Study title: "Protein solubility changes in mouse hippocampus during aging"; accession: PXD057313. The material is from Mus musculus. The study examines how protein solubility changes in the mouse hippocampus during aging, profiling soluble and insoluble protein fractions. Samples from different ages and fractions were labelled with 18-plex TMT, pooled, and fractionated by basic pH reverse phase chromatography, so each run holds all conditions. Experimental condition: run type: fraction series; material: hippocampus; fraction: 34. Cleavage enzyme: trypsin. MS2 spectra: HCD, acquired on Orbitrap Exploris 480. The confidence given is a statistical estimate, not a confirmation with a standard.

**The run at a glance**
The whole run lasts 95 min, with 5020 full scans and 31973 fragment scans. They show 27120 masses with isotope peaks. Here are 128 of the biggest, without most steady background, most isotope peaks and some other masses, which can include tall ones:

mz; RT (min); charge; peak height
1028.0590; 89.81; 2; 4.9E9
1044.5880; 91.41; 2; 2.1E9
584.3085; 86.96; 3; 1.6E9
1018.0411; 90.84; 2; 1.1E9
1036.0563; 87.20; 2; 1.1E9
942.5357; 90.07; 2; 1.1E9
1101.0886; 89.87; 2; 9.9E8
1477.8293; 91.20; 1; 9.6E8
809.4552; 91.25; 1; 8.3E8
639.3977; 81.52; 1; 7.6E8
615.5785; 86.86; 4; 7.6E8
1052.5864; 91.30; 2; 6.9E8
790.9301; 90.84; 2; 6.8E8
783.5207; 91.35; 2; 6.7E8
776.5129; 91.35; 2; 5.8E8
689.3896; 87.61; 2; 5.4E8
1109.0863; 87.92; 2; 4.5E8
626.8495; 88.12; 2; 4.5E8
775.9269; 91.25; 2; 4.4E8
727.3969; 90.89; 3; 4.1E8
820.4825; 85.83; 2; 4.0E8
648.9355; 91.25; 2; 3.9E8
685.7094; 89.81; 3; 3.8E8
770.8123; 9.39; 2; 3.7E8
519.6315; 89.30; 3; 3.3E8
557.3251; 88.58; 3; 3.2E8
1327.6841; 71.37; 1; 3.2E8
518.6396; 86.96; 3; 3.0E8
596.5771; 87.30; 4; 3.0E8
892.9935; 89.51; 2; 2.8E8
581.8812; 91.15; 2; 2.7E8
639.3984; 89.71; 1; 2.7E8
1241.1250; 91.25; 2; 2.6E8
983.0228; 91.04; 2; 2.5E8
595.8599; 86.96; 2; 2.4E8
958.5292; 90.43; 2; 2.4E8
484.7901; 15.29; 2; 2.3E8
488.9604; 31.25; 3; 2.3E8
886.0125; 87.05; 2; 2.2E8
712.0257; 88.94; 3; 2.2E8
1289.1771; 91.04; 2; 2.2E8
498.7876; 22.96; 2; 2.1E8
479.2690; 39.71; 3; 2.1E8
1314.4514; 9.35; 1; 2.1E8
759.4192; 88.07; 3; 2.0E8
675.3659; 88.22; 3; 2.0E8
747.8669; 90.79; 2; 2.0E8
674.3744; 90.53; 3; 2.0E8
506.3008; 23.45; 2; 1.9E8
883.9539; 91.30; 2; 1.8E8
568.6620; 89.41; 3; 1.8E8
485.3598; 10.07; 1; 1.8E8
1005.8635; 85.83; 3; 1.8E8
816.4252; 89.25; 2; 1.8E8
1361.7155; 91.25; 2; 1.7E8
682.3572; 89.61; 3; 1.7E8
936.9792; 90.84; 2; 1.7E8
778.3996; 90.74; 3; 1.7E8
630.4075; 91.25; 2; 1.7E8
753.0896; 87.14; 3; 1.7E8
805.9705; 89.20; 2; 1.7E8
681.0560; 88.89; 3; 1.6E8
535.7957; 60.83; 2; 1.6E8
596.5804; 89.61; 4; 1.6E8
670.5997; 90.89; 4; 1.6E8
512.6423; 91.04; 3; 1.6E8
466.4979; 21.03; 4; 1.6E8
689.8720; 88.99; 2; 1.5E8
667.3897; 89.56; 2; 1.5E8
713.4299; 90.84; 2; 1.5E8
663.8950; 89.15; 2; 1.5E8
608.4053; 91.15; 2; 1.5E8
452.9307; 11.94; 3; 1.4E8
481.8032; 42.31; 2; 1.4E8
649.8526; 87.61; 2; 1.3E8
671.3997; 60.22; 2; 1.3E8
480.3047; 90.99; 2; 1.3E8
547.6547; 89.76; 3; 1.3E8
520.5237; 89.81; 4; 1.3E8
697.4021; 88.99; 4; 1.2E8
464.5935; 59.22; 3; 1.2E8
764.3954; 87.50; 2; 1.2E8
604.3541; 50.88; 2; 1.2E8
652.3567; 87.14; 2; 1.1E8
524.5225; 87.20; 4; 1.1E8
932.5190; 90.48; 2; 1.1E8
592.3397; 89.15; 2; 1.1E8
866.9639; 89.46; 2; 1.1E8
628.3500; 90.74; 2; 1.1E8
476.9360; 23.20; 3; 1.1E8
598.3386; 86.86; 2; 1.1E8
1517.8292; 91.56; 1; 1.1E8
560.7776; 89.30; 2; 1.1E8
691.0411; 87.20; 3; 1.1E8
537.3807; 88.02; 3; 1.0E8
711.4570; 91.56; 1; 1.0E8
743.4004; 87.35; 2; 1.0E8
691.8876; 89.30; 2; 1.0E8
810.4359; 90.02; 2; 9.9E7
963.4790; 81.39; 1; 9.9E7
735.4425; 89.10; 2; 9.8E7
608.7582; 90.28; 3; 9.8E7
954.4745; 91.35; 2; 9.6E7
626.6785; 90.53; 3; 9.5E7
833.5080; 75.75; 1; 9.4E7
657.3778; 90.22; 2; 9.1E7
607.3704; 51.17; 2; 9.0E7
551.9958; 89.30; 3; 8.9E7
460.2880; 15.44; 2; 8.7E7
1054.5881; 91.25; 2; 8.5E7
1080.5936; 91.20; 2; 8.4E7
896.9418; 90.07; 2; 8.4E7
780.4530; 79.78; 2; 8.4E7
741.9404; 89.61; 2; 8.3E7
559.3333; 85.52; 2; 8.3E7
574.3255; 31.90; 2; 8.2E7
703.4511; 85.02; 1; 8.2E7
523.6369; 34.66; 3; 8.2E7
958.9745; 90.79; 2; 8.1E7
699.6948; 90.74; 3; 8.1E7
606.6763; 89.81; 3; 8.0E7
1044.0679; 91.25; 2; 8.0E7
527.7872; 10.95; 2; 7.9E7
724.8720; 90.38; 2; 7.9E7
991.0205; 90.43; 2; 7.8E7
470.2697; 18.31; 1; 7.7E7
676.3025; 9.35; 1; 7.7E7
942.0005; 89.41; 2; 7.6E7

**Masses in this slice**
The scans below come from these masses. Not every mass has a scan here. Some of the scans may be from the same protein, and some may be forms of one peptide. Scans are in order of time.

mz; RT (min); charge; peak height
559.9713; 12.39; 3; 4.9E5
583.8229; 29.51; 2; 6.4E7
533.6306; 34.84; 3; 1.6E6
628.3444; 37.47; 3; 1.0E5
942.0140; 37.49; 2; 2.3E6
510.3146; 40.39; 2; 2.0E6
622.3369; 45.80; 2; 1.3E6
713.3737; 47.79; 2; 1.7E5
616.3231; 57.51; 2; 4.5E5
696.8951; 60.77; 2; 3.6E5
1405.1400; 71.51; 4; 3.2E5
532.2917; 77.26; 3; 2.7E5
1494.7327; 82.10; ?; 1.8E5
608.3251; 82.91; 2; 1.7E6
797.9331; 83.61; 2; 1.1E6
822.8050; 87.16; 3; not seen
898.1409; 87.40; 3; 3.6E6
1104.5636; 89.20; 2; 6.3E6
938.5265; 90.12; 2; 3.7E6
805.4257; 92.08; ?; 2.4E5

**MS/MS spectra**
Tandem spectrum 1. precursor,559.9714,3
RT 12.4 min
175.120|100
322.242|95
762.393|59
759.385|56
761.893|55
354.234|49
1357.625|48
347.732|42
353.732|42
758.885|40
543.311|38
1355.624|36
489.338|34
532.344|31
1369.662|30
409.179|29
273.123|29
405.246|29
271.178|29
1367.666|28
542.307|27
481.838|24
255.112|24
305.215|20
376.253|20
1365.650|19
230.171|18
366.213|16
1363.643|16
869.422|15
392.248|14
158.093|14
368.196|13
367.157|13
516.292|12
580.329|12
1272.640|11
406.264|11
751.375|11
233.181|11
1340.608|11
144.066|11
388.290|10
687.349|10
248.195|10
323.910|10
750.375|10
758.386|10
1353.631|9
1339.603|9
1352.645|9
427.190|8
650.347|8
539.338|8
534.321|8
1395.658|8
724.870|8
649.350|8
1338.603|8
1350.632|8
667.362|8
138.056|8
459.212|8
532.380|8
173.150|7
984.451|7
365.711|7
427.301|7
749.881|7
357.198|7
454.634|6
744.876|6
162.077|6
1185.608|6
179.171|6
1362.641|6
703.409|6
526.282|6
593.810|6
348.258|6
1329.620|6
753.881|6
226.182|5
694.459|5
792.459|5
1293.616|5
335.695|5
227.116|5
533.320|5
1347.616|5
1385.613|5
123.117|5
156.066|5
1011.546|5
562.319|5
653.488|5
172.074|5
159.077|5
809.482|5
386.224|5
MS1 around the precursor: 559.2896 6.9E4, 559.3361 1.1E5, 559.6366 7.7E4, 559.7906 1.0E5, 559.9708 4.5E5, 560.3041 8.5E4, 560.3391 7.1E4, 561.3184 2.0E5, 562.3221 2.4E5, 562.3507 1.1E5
Fragment ions: 158.093 = y1-NH3+; 175.120 = y1+; 305.215 = tag ion; 347.732 = y3++; 405.246 = y4++; 406.264 = b1+; 562.319 = b3-H2O+; 580.329 = b3+; 649.350 = b4-H2O+; 667.362 = b4+; 694.459 = y3+; 792.459 = y4-NH3+; 809.482 = y4+; 869.422 = b6+; 984.451 = b7+; 1011.546 = y6+; 1185.608 = y8+; 1272.640 = y9+
Candidate sequences:
#1 (+304.21)-TSSSSDDSK(+304.21)R (very strong)
From: Palmitoyltransferase ZDHHC5 (Zdhhc5, Q8VDZ4)

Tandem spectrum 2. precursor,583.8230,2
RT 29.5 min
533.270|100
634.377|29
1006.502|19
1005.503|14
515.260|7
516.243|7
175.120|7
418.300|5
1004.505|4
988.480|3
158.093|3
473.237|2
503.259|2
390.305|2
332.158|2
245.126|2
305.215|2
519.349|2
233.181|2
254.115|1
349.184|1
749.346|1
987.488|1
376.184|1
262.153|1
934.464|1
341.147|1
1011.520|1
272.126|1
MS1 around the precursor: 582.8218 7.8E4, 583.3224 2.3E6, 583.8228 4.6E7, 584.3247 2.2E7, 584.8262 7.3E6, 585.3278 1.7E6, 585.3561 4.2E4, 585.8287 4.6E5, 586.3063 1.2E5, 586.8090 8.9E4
Fragment ions: 158.093 = y1-NH3+; 175.120 = y1+; 245.126 = y2-NH3+; 254.115 = internal PSS-H2O; 262.153 = y2+; 272.126 = internal PSS; 305.215 = tag ion; 332.158 = y3-NH3+; 349.184 = y3+; 390.305 = a1+; 418.300 = b1+; 515.260 = y5-H2O+; 516.243 = y5-NH3+; 519.349 = b2+; 533.270 = y5+; 634.377 = b3+; 749.346 = y7+
Candidate sequences:
#1 (+304.21)-ITDPSSSR (very strong)
From: Lymphocyte antigen 6H (Ly6h, Q9WUC3)

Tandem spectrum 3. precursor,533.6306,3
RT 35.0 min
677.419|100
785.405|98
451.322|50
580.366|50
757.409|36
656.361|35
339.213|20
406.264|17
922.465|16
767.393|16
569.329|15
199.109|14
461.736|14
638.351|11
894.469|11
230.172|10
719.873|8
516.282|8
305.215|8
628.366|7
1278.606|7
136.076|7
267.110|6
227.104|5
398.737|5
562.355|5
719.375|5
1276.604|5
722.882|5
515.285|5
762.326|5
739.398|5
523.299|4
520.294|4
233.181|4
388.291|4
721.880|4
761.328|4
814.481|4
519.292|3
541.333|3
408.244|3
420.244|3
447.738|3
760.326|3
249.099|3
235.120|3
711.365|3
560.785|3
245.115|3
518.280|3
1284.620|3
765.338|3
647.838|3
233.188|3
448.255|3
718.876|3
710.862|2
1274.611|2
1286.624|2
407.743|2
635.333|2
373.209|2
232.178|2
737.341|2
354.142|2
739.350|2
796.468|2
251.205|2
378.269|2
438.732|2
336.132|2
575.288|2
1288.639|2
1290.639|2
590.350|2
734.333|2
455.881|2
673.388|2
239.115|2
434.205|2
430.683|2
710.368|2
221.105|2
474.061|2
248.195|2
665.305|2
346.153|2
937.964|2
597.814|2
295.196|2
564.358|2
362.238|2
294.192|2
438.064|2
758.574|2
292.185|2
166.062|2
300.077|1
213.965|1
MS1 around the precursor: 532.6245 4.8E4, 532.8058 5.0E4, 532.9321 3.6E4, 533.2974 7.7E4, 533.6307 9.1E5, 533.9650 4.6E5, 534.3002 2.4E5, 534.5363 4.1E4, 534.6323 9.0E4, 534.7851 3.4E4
Fragment ions: 136.076 = imm Y; 199.109 = internal PE-CO; 227.104 = internal PE; 235.120 = internal HP; 239.115 = internal EH-CO; 249.099 = internal EH-H2O; 267.110 = internal EH; 305.215 = tag ion; 336.132 = internal SEH-H2O; 339.213 = y3++; 354.142 = internal SEH; 378.269 = a1+; 398.737 = y4-H2O++; 406.264 = b1+; 407.743 = y4++; 451.322 = y1+; 461.736 = b5++; 541.333 = a2+; 562.355 = y2-H2O+; 569.329 = b2+; 580.366 = y2+; 628.366 = a3+; 638.351 = b3-H2O+; 656.361 = b3+; 677.419 = y3+; 757.409 = a4+; 767.393 = b4-H2O+; 785.405 = b4+; 796.468 = y4-H2O+; 814.481 = y4+; 894.469 = a5+; 922.465 = b5+
Candidate sequences:
#1 (+304.21)-TYSEHPEK(+304.21) (very strong)
From: Ceruloplasmin (Cp, Q61147)

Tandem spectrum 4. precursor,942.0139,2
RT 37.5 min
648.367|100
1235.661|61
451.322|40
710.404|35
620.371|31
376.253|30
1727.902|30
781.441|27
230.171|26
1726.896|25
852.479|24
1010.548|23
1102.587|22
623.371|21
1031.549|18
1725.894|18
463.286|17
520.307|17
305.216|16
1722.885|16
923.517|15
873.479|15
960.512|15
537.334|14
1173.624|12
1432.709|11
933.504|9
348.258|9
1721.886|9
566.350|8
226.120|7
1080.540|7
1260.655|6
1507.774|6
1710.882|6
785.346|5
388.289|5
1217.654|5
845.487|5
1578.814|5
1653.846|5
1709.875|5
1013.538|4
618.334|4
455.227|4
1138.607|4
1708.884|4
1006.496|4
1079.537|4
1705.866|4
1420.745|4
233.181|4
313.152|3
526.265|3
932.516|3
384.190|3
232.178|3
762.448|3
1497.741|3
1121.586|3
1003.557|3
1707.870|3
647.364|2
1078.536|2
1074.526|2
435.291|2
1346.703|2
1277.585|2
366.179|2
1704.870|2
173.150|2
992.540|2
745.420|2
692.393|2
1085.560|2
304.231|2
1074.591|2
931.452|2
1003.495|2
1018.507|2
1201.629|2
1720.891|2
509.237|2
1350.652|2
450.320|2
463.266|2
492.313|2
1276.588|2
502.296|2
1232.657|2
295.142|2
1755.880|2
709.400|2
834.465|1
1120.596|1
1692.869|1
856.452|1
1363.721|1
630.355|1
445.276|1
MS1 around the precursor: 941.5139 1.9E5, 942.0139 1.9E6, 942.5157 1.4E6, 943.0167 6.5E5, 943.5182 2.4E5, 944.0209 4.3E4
Fragment ions: 226.120 = internal QP; 295.142 = internal PQS-H2O; 305.216 = tag ion; 313.152 = internal PQS; 348.258 = a1+; 376.253 = b1+; 384.190 = internal PQSA; 435.291 = a2+; 445.276 = b2-H2O+; 451.322 = y1+; 455.227 = internal PQSAA; 463.286 = b2+; 492.313 = a3+; 502.296 = b3-H2O+; 520.307 = b3+; 526.265 = internal PQSAAA; 566.350 = y2+; 618.334 = y10++; 620.371 = a4+; 623.371 = y3+; 630.355 = b4-H2O+; 648.367 = b4+; 692.393 = y4-H2O+; 710.404 = y4+; 745.420 = b5+; 781.441 = y5+; 834.465 = y6-H2O+; 845.487 = a6+; 852.479 = y6+; 856.452 = b6-NH3+; 873.479 = b6+; 923.517 = y7+; 932.516 = a7+; 933.504 = parent-NH3++; 960.512 = b7+; 992.540 = y8-H2O+; 1003.557 = a8+; 1010.548 = y8+; 1013.538 = b8-H2O+; 1031.549 = b8+; 1074.591 = a9+; 1085.560 = b9-NH3+; 1102.587 = b9+; 1120.596 = y9-H2O+; 1121.586 = y9-NH3+; 1138.607 = y9+; 1173.624 = b10+; 1217.654 = y10-H2O+; 1232.657 = a11+; 1235.661 = y10+; 1260.655 = b11+; 1346.703 = y11-NH3+; 1363.721 = y11+; 1420.745 = y12+; 1432.709 = b13+; 1507.774 = y13+
Candidate sequences:
#1 (+304.21)-ASGQPQSAAASGDK(+304.21) (very strong)
From: ADP-ribosylation factor GTPase-activating protein 1 (Arfgap1, Q9EPJ9)

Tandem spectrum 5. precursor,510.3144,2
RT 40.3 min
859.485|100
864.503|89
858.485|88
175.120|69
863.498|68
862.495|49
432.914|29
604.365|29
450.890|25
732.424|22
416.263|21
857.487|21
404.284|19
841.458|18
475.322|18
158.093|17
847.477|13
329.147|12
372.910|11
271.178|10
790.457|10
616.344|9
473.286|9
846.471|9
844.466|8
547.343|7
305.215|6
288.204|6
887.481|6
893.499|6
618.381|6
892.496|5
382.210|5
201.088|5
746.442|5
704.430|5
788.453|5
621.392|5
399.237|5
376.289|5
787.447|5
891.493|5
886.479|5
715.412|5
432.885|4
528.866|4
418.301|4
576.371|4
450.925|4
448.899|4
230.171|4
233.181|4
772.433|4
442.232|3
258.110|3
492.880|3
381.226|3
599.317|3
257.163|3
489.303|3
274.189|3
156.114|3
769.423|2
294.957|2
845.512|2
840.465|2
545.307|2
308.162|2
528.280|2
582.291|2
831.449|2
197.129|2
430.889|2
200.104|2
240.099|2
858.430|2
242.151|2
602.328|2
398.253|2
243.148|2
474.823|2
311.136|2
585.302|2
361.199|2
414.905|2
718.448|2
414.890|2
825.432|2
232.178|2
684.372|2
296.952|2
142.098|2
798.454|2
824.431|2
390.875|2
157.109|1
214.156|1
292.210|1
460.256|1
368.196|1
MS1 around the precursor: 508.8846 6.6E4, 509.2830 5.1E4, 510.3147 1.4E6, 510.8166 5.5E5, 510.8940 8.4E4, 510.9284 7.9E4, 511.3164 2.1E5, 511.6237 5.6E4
Fragment ions: 157.109 = y1-H2O+; 158.093 = y1-NH3+; 175.120 = y1+; 257.163 = y2-NH3+; 274.189 = y2+; 305.215 = tag ion; 398.253 = y4-H2O+; 399.237 = y4-NH3+; 416.263 = y4+; 418.301 = b1+; 475.322 = b2+; 528.280 = y5-NH3+; 545.307 = y5+; 576.371 = a3+; 585.302 = y6-NH3+; 602.328 = y6+; 604.365 = b3+; 718.448 = a5+; 746.442 = b5+; 845.512 = b6+
Candidate sequences:
#1 (+304.21)-LGEAAVR (strong)
From: Methylcrotonoyl-CoA carboxylase subunit alpha, mitochondrial (Mccc1, Q99MR8)

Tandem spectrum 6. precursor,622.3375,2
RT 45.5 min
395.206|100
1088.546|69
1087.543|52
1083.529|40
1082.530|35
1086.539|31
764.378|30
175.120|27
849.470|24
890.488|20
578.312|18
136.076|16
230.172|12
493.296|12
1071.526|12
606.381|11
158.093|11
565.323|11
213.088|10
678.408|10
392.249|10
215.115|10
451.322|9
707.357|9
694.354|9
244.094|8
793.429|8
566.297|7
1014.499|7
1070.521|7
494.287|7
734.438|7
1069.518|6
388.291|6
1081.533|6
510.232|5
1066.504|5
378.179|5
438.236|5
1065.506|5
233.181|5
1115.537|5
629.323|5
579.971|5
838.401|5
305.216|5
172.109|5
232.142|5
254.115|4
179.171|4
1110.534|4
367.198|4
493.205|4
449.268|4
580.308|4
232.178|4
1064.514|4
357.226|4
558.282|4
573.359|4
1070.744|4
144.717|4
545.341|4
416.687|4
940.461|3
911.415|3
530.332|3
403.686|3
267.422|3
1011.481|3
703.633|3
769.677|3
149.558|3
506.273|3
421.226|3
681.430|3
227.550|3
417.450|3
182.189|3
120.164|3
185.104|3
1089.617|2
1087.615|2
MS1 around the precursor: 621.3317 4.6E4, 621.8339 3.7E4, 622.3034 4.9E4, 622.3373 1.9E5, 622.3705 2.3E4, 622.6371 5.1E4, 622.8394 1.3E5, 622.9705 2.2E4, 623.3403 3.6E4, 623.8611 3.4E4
Fragment ions: 136.076 = imm Y; 158.093 = y1-NH3+; 175.120 = y1+; 215.115 = y2-NH3+; 232.142 = y2+; 305.216 = tag ion; 378.179 = y3-NH3+; 392.249 = b1+; 395.206 = y3+; 493.205 = y4-NH3+; 493.296 = b2+; 510.232 = y4+; 606.381 = b3+; 734.438 = b4+; 849.470 = b5+
Candidate sequences:
#1 (+304.21)-STLQDYGR (very strong)
From: Non-lysosomal glucosylceramidase (Gba2, Q69ZF3)

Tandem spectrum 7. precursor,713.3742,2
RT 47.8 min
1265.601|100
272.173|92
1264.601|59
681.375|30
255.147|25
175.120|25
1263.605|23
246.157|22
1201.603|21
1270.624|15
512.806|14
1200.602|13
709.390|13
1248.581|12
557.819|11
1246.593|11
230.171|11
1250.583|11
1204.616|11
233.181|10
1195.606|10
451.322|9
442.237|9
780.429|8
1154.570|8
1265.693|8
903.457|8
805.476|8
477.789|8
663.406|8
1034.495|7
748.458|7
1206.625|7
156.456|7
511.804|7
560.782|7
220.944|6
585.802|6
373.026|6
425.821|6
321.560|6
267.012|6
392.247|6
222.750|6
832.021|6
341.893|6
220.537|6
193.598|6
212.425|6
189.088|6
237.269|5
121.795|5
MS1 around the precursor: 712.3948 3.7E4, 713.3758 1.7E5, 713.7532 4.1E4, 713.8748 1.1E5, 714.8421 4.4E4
Fragment ions: 175.120 = y1+; 255.147 = y2-NH3+; 272.173 = y2+; 392.247 = b1+; 709.390 = b4+; 780.429 = b5+; 903.457 = y9+; 1034.495 = y10+; 1154.570 = b9+
Candidate sequences:
#1 (+304.21)-SMSVATGSEPR (very strong)
From: Centrosomal protein of 131 kDa (Cep131, Q62036)

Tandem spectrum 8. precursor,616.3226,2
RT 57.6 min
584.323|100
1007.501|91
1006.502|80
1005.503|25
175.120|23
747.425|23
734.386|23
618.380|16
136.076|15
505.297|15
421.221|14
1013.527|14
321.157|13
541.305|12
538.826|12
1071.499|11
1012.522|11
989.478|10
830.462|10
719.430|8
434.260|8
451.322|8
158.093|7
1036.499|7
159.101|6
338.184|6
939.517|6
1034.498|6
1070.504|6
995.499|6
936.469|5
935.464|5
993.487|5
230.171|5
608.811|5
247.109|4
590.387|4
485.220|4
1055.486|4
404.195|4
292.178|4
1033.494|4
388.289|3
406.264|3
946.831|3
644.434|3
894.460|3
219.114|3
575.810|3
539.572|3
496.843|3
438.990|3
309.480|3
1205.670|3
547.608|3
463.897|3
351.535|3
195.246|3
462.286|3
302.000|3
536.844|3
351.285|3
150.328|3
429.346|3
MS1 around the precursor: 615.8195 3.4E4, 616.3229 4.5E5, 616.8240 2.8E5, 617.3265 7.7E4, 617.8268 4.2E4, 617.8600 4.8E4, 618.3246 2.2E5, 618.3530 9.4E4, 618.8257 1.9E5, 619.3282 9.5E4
Fragment ions: 136.076 = imm Y; 158.093 = y1-NH3+; 175.120 = y1+; 321.157 = y2-NH3+; 338.184 = y2+; 406.264 = a1+; 421.221 = y3-CH4SO+; 434.260 = b1+; 485.220 = y3+; 505.297 = b2+; 584.323 = parent-CH4SO++; 590.387 = a3+; 618.380 = b3+; 719.430 = a4+; 734.386 = y6-CH4SO+; 747.425 = b4+; 830.462 = b5-CH4SO+; 894.460 = b5+
Candidate sequences:
#1 (+304.21)-EALEM(+15.99)YR (very strong)
From: Diacylglycerol kinase zeta (Dgkz, Q80UP3)

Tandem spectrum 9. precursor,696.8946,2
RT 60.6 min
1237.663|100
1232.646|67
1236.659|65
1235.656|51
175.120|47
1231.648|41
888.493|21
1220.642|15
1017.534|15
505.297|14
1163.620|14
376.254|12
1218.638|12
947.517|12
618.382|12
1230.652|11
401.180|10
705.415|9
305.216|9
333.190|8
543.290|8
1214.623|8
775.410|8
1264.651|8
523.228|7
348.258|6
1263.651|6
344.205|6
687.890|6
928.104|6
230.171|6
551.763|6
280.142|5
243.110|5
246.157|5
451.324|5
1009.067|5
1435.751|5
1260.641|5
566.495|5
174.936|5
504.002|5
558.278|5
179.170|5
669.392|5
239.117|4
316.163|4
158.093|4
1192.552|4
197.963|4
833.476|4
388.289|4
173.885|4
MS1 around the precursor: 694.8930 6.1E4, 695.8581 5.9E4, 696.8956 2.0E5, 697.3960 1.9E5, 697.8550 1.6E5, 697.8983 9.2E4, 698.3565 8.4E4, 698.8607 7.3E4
Fragment ions: 158.093 = y1-NH3+; 175.120 = y1+; 246.157 = y2+; 305.216 = tag ion; 316.163 = y3-NH3+; 333.190 = y3+; 348.258 = a1+; 376.254 = b1+; 505.297 = b2+; 543.290 = y5-NH3+; 618.382 = b3+; 687.890 = parent-H2O++; 705.415 = b4+; 775.410 = y7+; 833.476 = b5+; 888.493 = y8+; 947.517 = b6+; 1017.534 = y9+
Candidate sequences:
#1 (+304.21)-AELSQNISAR (very strong)
From: WD repeat-containing protein 11 (Wdr11, Q8K1X1)

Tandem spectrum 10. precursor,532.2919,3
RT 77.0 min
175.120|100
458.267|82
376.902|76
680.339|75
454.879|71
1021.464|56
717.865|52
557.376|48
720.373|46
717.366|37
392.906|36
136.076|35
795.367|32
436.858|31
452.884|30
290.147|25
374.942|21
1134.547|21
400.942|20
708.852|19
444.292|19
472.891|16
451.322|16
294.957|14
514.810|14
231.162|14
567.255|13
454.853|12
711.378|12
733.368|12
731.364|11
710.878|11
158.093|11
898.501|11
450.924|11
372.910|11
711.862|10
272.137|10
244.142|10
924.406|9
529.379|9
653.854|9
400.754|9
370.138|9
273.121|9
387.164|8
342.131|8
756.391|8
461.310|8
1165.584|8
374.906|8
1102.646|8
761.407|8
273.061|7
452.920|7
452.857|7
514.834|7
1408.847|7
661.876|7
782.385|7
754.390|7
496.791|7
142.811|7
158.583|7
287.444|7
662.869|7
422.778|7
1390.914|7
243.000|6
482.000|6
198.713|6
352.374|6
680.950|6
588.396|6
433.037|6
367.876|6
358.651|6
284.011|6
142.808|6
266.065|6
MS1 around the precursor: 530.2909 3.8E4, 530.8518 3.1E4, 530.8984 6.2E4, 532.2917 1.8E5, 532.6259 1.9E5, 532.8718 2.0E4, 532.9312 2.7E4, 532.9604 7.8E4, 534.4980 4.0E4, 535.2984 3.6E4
Fragment ions: 136.076 = imm Y; 158.093 = y1-NH3+; 175.120 = y1+; 231.162 = b1++; 272.137 = y2-H2O+; 273.121 = y2-NH3+; 290.147 = y2+; 342.131 = internal PED; 387.164 = y3-NH3+; 400.754 = b4++; 458.267 = b5++; 514.810 = b6++; 557.376 = b2-NH3+; 567.255 = y4+; 680.339 = y5+; 710.878 = b9++; 711.378 = b9++ iso1; 795.367 = y6+; 898.501 = b5-NH3+; 924.406 = y7+; 1021.464 = y8+; 1134.547 = y9+
Candidate sequences:
#1 (+304.21)-RLPEDLYNDR (very strong)
From: Cytochrome b-c1 complex subunit 7 (Uqcrb, Q9D855)

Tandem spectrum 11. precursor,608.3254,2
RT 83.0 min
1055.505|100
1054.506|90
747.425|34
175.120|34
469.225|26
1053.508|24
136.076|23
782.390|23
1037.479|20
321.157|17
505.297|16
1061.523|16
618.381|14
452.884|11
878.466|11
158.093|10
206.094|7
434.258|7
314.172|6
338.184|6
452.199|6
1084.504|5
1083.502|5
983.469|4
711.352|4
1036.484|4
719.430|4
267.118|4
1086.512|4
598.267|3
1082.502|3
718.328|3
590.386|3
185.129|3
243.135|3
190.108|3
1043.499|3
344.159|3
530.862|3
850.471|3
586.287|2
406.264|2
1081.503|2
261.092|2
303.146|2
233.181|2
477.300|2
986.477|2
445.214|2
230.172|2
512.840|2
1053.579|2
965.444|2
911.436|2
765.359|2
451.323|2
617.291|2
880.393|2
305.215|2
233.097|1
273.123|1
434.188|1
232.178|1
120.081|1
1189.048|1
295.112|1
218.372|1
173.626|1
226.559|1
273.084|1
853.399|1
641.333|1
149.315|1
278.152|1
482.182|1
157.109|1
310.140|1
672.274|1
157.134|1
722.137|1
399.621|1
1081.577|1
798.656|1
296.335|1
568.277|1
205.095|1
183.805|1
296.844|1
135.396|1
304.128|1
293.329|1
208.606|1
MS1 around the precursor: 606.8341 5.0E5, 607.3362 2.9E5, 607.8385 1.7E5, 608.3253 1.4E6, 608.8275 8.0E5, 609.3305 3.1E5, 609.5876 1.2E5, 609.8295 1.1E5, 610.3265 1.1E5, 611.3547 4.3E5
Against scan 8, this peptide measures about 15.99 Da lighter. Recurring here: scan 8's b1+, b2+, b3+, b4+, y1+ and y2+. Shifted by that mass: that scan's b5+ to 878.466, y3+ to 469.225.
Fragment ions: 136.076 = imm Y; 157.109 = y1-H2O+; 158.093 = y1-NH3+; 175.120 = y1+; 305.215 = tag ion; 314.172 = internal ALE; 321.157 = y2-NH3+; 338.184 = y2+; 406.264 = a1+; 434.258 = b1+; 445.214 = internal ALEM; 452.199 = y3-NH3+; 469.225 = y3+; 477.300 = a2+; 505.297 = b2+; 590.386 = a3+; 598.267 = y4+; 618.381 = b3+; 711.352 = y5+; 719.430 = a4+; 747.425 = b4+; 765.359 = y6-NH3+; 782.390 = y6+; 850.471 = a5+; 878.466 = b5+
Candidate sequences:
#1 (+304.21)-EALEMYR (very strong)
From: Diacylglycerol kinase zeta (Dgkz, Q80UP3)

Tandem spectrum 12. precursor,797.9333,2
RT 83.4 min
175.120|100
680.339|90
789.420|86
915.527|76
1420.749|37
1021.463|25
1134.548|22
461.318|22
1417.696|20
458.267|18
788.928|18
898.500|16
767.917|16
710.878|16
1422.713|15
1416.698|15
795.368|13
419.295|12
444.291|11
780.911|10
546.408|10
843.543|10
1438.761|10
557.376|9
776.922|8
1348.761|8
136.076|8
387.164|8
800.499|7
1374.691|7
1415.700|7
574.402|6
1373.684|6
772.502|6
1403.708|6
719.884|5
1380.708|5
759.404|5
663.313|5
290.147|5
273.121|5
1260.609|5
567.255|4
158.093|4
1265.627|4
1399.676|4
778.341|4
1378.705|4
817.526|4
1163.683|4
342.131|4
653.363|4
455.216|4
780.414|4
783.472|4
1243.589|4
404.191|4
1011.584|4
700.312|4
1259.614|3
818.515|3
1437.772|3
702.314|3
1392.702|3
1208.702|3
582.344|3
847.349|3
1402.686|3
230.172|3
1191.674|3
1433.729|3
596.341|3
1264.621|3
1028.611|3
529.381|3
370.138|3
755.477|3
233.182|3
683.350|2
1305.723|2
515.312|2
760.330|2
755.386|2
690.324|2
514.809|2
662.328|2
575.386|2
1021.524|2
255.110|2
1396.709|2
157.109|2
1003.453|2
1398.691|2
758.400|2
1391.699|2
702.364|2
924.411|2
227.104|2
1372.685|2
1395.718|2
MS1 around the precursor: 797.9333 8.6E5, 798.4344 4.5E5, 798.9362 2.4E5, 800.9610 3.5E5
The same neutral mass as scan 10, at another charge, but 6 min later. The peaks in common include that scan's y1+, y2+, y4+, y5+, y6+, y7+, y8+ and y9+.
Fragment ions: 136.076 = imm Y; 157.109 = y1-H2O+; 158.093 = y1-NH3+; 175.120 = y1+; 227.104 = internal PE; 273.121 = y2-NH3+; 290.147 = y2+; 342.131 = internal PED; 387.164 = y3-NH3+; 404.191 = y3+; 455.216 = internal LPED; 458.267 = b5++; 461.318 = b1+; 514.809 = b6++; 515.312 = b6++ iso1; 546.408 = a2+; 557.376 = b2-NH3+; 567.255 = y4+; 574.402 = b2+; 596.341 = b7++; 653.363 = b8++; 662.328 = y5-H2O+; 663.313 = y5-NH3+; 680.339 = y5+; 702.364 = b9-NH3++; 710.878 = b9++; 772.502 = a4+; 778.341 = y6-NH3+; 783.472 = b4-NH3+; 788.928 = parent-H2O++; 789.420 = parent-NH3++; 795.368 = y6+; 800.499 = b4+; 898.500 = b5-NH3+; 915.527 = b5+; 924.411 = y7+; 1003.453 = y8-H2O+; 1011.584 = b6-NH3+; 1021.463 = y8+; 1028.611 = b6+; 1134.548 = y9+; 1163.683 = a7+; 1191.674 = b7+; 1305.723 = b8+; 1403.708 = b9-NH3+; 1420.749 = b9+
Candidate sequences:
#1 (+304.21)-RLPEDLYNDR (very strong)
From: Cytochrome b-c1 complex subunit 7 (Uqcrb, Q9D855)

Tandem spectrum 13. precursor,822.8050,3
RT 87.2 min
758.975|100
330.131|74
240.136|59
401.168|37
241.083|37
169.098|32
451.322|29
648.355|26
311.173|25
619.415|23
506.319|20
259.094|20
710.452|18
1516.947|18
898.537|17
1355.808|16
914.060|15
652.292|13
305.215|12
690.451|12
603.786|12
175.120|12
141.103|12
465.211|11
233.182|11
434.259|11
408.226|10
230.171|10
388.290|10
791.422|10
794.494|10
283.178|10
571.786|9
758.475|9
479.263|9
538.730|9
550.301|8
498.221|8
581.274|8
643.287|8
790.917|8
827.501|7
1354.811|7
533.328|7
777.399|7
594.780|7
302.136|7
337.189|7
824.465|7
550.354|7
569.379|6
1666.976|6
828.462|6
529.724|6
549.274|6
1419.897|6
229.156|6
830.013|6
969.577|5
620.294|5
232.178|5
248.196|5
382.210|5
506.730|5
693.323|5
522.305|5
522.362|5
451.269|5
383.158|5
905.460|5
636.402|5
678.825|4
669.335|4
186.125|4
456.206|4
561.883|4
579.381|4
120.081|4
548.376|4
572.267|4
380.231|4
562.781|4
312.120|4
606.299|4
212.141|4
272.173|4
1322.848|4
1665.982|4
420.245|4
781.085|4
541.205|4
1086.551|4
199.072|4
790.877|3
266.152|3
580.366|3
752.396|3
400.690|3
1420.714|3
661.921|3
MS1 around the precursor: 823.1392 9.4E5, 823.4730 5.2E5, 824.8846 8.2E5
Fragment ions: 141.103 = internal AP-CO; 169.098 = internal AP; 240.136 = internal AAP; 241.083 = b2-H2O+; 259.094 = b2+; 266.152 = internal APP; 302.136 = a3+; 305.215 = tag ion; 311.173 = internal AAPA; 312.120 = b3-H2O+; 330.131 = b3+; 337.189 = internal PAAP; 383.158 = b4-H2O+; 401.168 = b4+; 408.226 = internal PAAPA; 451.322 = y1+; 479.263 = internal PAAPAA; 498.221 = b5+; 522.362 = y2+; 561.883 = y5++; 619.415 = y3+; 661.921 = y7++; 690.451 = y4+; 710.452 = y8++; 758.975 = y9++; 794.494 = y10++; 827.501 = internal PPAEK(+304.21); 830.013 = y11++; 898.537 = internal PPAEK(+304.21)A; 914.060 = y13++; 1322.848 = y7+; 1419.897 = y8+; 1516.947 = y9+
Candidate sequences:
#1 (+42.01)-SEAAPAAPAAAPPAEK(+304.21)APAK(+304.21) (very strong)
From: Histone H1.2 (H1-2, P15864)

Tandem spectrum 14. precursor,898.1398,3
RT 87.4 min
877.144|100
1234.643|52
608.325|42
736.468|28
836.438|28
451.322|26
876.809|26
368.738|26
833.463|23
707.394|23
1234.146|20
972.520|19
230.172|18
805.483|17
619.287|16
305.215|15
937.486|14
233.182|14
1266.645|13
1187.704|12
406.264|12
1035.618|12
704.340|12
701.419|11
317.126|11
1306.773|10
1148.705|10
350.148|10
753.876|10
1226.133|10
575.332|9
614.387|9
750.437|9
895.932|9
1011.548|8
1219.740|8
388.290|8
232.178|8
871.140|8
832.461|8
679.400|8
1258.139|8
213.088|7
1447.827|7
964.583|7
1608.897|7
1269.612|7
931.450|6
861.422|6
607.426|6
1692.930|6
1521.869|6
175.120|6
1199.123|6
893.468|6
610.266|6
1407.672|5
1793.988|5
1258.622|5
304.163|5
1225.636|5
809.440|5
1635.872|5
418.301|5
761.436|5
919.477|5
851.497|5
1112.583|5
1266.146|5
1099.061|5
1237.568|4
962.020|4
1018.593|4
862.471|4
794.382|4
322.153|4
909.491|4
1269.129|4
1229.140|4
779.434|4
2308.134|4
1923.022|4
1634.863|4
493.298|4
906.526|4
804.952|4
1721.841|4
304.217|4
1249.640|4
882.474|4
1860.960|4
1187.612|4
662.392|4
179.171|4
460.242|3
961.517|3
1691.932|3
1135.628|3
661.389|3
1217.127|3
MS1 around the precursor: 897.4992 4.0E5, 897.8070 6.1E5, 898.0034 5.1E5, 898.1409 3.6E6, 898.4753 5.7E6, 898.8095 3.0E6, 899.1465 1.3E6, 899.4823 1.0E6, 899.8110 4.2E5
Fragment ions: 304.217 = y2++; 305.215 = tag ion; 368.738 = y3++; 406.264 = b1+; 451.322 = y1+; 493.298 = b2+; 607.426 = y2+; 608.325 = b3+; 679.400 = a4+; 707.394 = b4+; 736.468 = y3+; 761.436 = y11++; 804.952 = y12++; 836.438 = b5+; 851.497 = y4+; 876.809 = parent-CH4SO+++; 909.491 = a6+; 919.477 = b6-H2O+; 937.486 = b6+; 964.583 = y5+; 1018.593 = y6-NH3+; 1035.618 = y6+; 1148.705 = y7+; 1219.740 = y8+; 1306.773 = y9+; 1521.869 = y11+; 1608.897 = y12+; 1691.932 = y13-CH4SO+; 1692.930 = y13-CH4SO+ iso1
Candidate sequences:
#1 (+304.21)-TSDVETM(+15.99)SSQSALALDERK(+304.21) (very strong)
From: Microtubule-associated protein 1B (Map1b, P14873)

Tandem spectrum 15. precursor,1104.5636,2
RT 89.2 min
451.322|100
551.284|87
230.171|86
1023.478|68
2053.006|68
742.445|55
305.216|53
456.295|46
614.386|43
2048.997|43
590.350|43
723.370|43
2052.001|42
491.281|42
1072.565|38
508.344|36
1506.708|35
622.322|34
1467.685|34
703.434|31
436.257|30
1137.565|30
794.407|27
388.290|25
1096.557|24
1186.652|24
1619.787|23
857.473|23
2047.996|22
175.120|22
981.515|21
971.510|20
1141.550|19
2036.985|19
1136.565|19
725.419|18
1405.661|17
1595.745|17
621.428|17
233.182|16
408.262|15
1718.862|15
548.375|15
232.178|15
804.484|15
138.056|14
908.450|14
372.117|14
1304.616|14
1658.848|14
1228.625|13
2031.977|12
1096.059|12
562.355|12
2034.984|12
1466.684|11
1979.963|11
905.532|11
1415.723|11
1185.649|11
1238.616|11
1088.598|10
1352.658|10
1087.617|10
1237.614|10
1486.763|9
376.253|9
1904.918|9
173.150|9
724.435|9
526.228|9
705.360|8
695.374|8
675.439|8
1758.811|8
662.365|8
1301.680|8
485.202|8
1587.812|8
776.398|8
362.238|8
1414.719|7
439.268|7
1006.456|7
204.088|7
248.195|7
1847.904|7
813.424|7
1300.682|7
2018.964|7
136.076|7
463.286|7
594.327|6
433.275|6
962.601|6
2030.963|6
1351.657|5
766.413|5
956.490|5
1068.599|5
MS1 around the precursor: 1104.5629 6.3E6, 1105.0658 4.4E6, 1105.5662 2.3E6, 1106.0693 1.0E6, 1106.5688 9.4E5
Fragment ions: 136.076 = imm Y; 305.216 = tag ion; 408.262 = a1+; 436.257 = b1+; 451.322 = y1+; 551.284 = b2+; 594.327 = a3+; 614.386 = y2+; 622.322 = b3+; 695.374 = a4+; 705.360 = b4-H2O+; 723.370 = b4+; 724.435 = y3-H2O+; 725.419 = y3-NH3+; 742.445 = y3+; 766.413 = a5+; 776.398 = b5-H2O+; 794.407 = b5+; 857.473 = y4+; 908.450 = b6+; 971.510 = y5+; 1006.456 = b7-NH3+; 1023.478 = b7+; 1072.565 = y6+; 1096.059 = parent-NH3++; 1096.557 = parent-NH3++ iso1; 1136.565 = b8+; 1185.649 = y7+; 1237.614 = b9+; 1238.616 = b9+ iso1; 1300.682 = y8+; 1301.680 = y8+ iso1; 1351.657 = b10+; 1414.719 = y9+; 1415.723 = y9+ iso1; 1466.684 = b11+
Candidate sequences:
#1 (+304.21)-MDATANDITNDQYK(+304.21) (very strong)
From: Protein disulfide-isomerase A4 (Pdia4, P08003)

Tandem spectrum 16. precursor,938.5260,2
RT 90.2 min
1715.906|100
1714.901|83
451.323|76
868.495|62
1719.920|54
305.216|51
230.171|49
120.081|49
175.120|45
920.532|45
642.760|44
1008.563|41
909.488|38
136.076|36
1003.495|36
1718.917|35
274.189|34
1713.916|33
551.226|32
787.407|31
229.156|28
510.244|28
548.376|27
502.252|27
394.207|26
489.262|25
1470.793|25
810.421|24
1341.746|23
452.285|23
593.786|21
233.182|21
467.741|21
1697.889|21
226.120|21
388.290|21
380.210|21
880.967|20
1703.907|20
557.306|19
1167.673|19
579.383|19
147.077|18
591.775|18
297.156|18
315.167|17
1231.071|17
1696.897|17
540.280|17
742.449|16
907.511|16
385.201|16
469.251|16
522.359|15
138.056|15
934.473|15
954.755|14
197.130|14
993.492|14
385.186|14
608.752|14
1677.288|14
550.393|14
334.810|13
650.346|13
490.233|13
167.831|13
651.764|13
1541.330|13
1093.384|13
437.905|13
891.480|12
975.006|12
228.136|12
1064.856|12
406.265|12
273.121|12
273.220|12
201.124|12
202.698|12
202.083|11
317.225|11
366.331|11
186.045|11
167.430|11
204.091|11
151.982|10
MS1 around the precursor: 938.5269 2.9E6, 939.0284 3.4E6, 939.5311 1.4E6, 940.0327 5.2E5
Fragment ions: 175.120 = y1+; 274.189 = y2+; 305.216 = tag ion; 406.265 = b1+; 540.280 = y5-NH3+; 557.306 = y5+; 810.421 = b5+; 868.495 = y8+; 891.480 = b6-H2O+; 909.488 = b6+; 1008.563 = b7+; 1167.673 = y11+; 1341.746 = y13+; 1470.793 = y14+
Candidate sequences:
#1 (+304.21)-TESSTVVPTLPGEVR (very strong)
From: Ceruloplasmin (Cp, Q61147)

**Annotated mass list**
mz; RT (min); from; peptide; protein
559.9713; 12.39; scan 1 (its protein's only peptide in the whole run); (+304.21)-TSSSSDDSK(+304.21)R; Zdhhc5 (rests on one peptide)
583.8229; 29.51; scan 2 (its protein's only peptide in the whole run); (+304.21)-ITDPSSSR; Ly6h (rests on one peptide)
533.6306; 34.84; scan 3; (+304.21)-TYSEHPEK(+304.21); Cp
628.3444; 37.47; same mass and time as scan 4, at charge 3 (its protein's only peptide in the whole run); (+304.21)-ASGQPQSAAASGDK(+304.21); Arfgap1 (rests on one peptide)
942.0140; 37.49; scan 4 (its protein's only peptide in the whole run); (+304.21)-ASGQPQSAAASGDK(+304.21); Arfgap1 (rests on one peptide)
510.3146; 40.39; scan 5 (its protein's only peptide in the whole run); (+304.21)-LGEAAVR; Mccc1 (rests on one peptide)
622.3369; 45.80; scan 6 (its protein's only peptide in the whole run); (+304.21)-STLQDYGR; Gba2 (rests on one peptide)
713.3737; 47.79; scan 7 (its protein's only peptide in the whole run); (+304.21)-SMSVATGSEPR; Cep131 (rests on one peptide)
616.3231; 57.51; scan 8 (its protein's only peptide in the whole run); (+304.21)-EALEM(+15.99)YR; Dgkz (rests on one peptide)
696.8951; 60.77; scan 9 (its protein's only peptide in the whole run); (+304.21)-AELSQNISAR; Wdr11 (rests on one peptide)
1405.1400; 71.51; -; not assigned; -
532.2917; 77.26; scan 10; (+304.21)-RLPEDLYNDR; Uqcrb
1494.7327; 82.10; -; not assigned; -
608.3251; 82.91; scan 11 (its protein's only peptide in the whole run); (+304.21)-EALEMYR; Dgkz (rests on one peptide)
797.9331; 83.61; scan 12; (+304.21)-RLPEDLYNDR; Uqcrb
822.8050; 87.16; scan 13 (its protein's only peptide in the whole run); (+42.01)-SEAAPAAPAAAPPAEK(+304.21)APAK(+304.21); H1-2 (rests on one peptide)
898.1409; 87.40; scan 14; (+304.21)-TSDVETM(+15.99)SSQSALALDERK(+304.21); Map1b
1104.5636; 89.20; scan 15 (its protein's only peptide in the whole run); (+304.21)-MDATANDITNDQYK(+304.21); Pdia4 (rests on one peptide)
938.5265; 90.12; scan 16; (+304.21)-TESSTVVPTLPGEVR; Cp
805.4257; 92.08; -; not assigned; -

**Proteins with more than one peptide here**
- Scans 3 and 16: 2 peptides of Ceruloplasmin (Cp, Q61147). These scans cover residues 836-850 and 932-939 of its 1061 residues.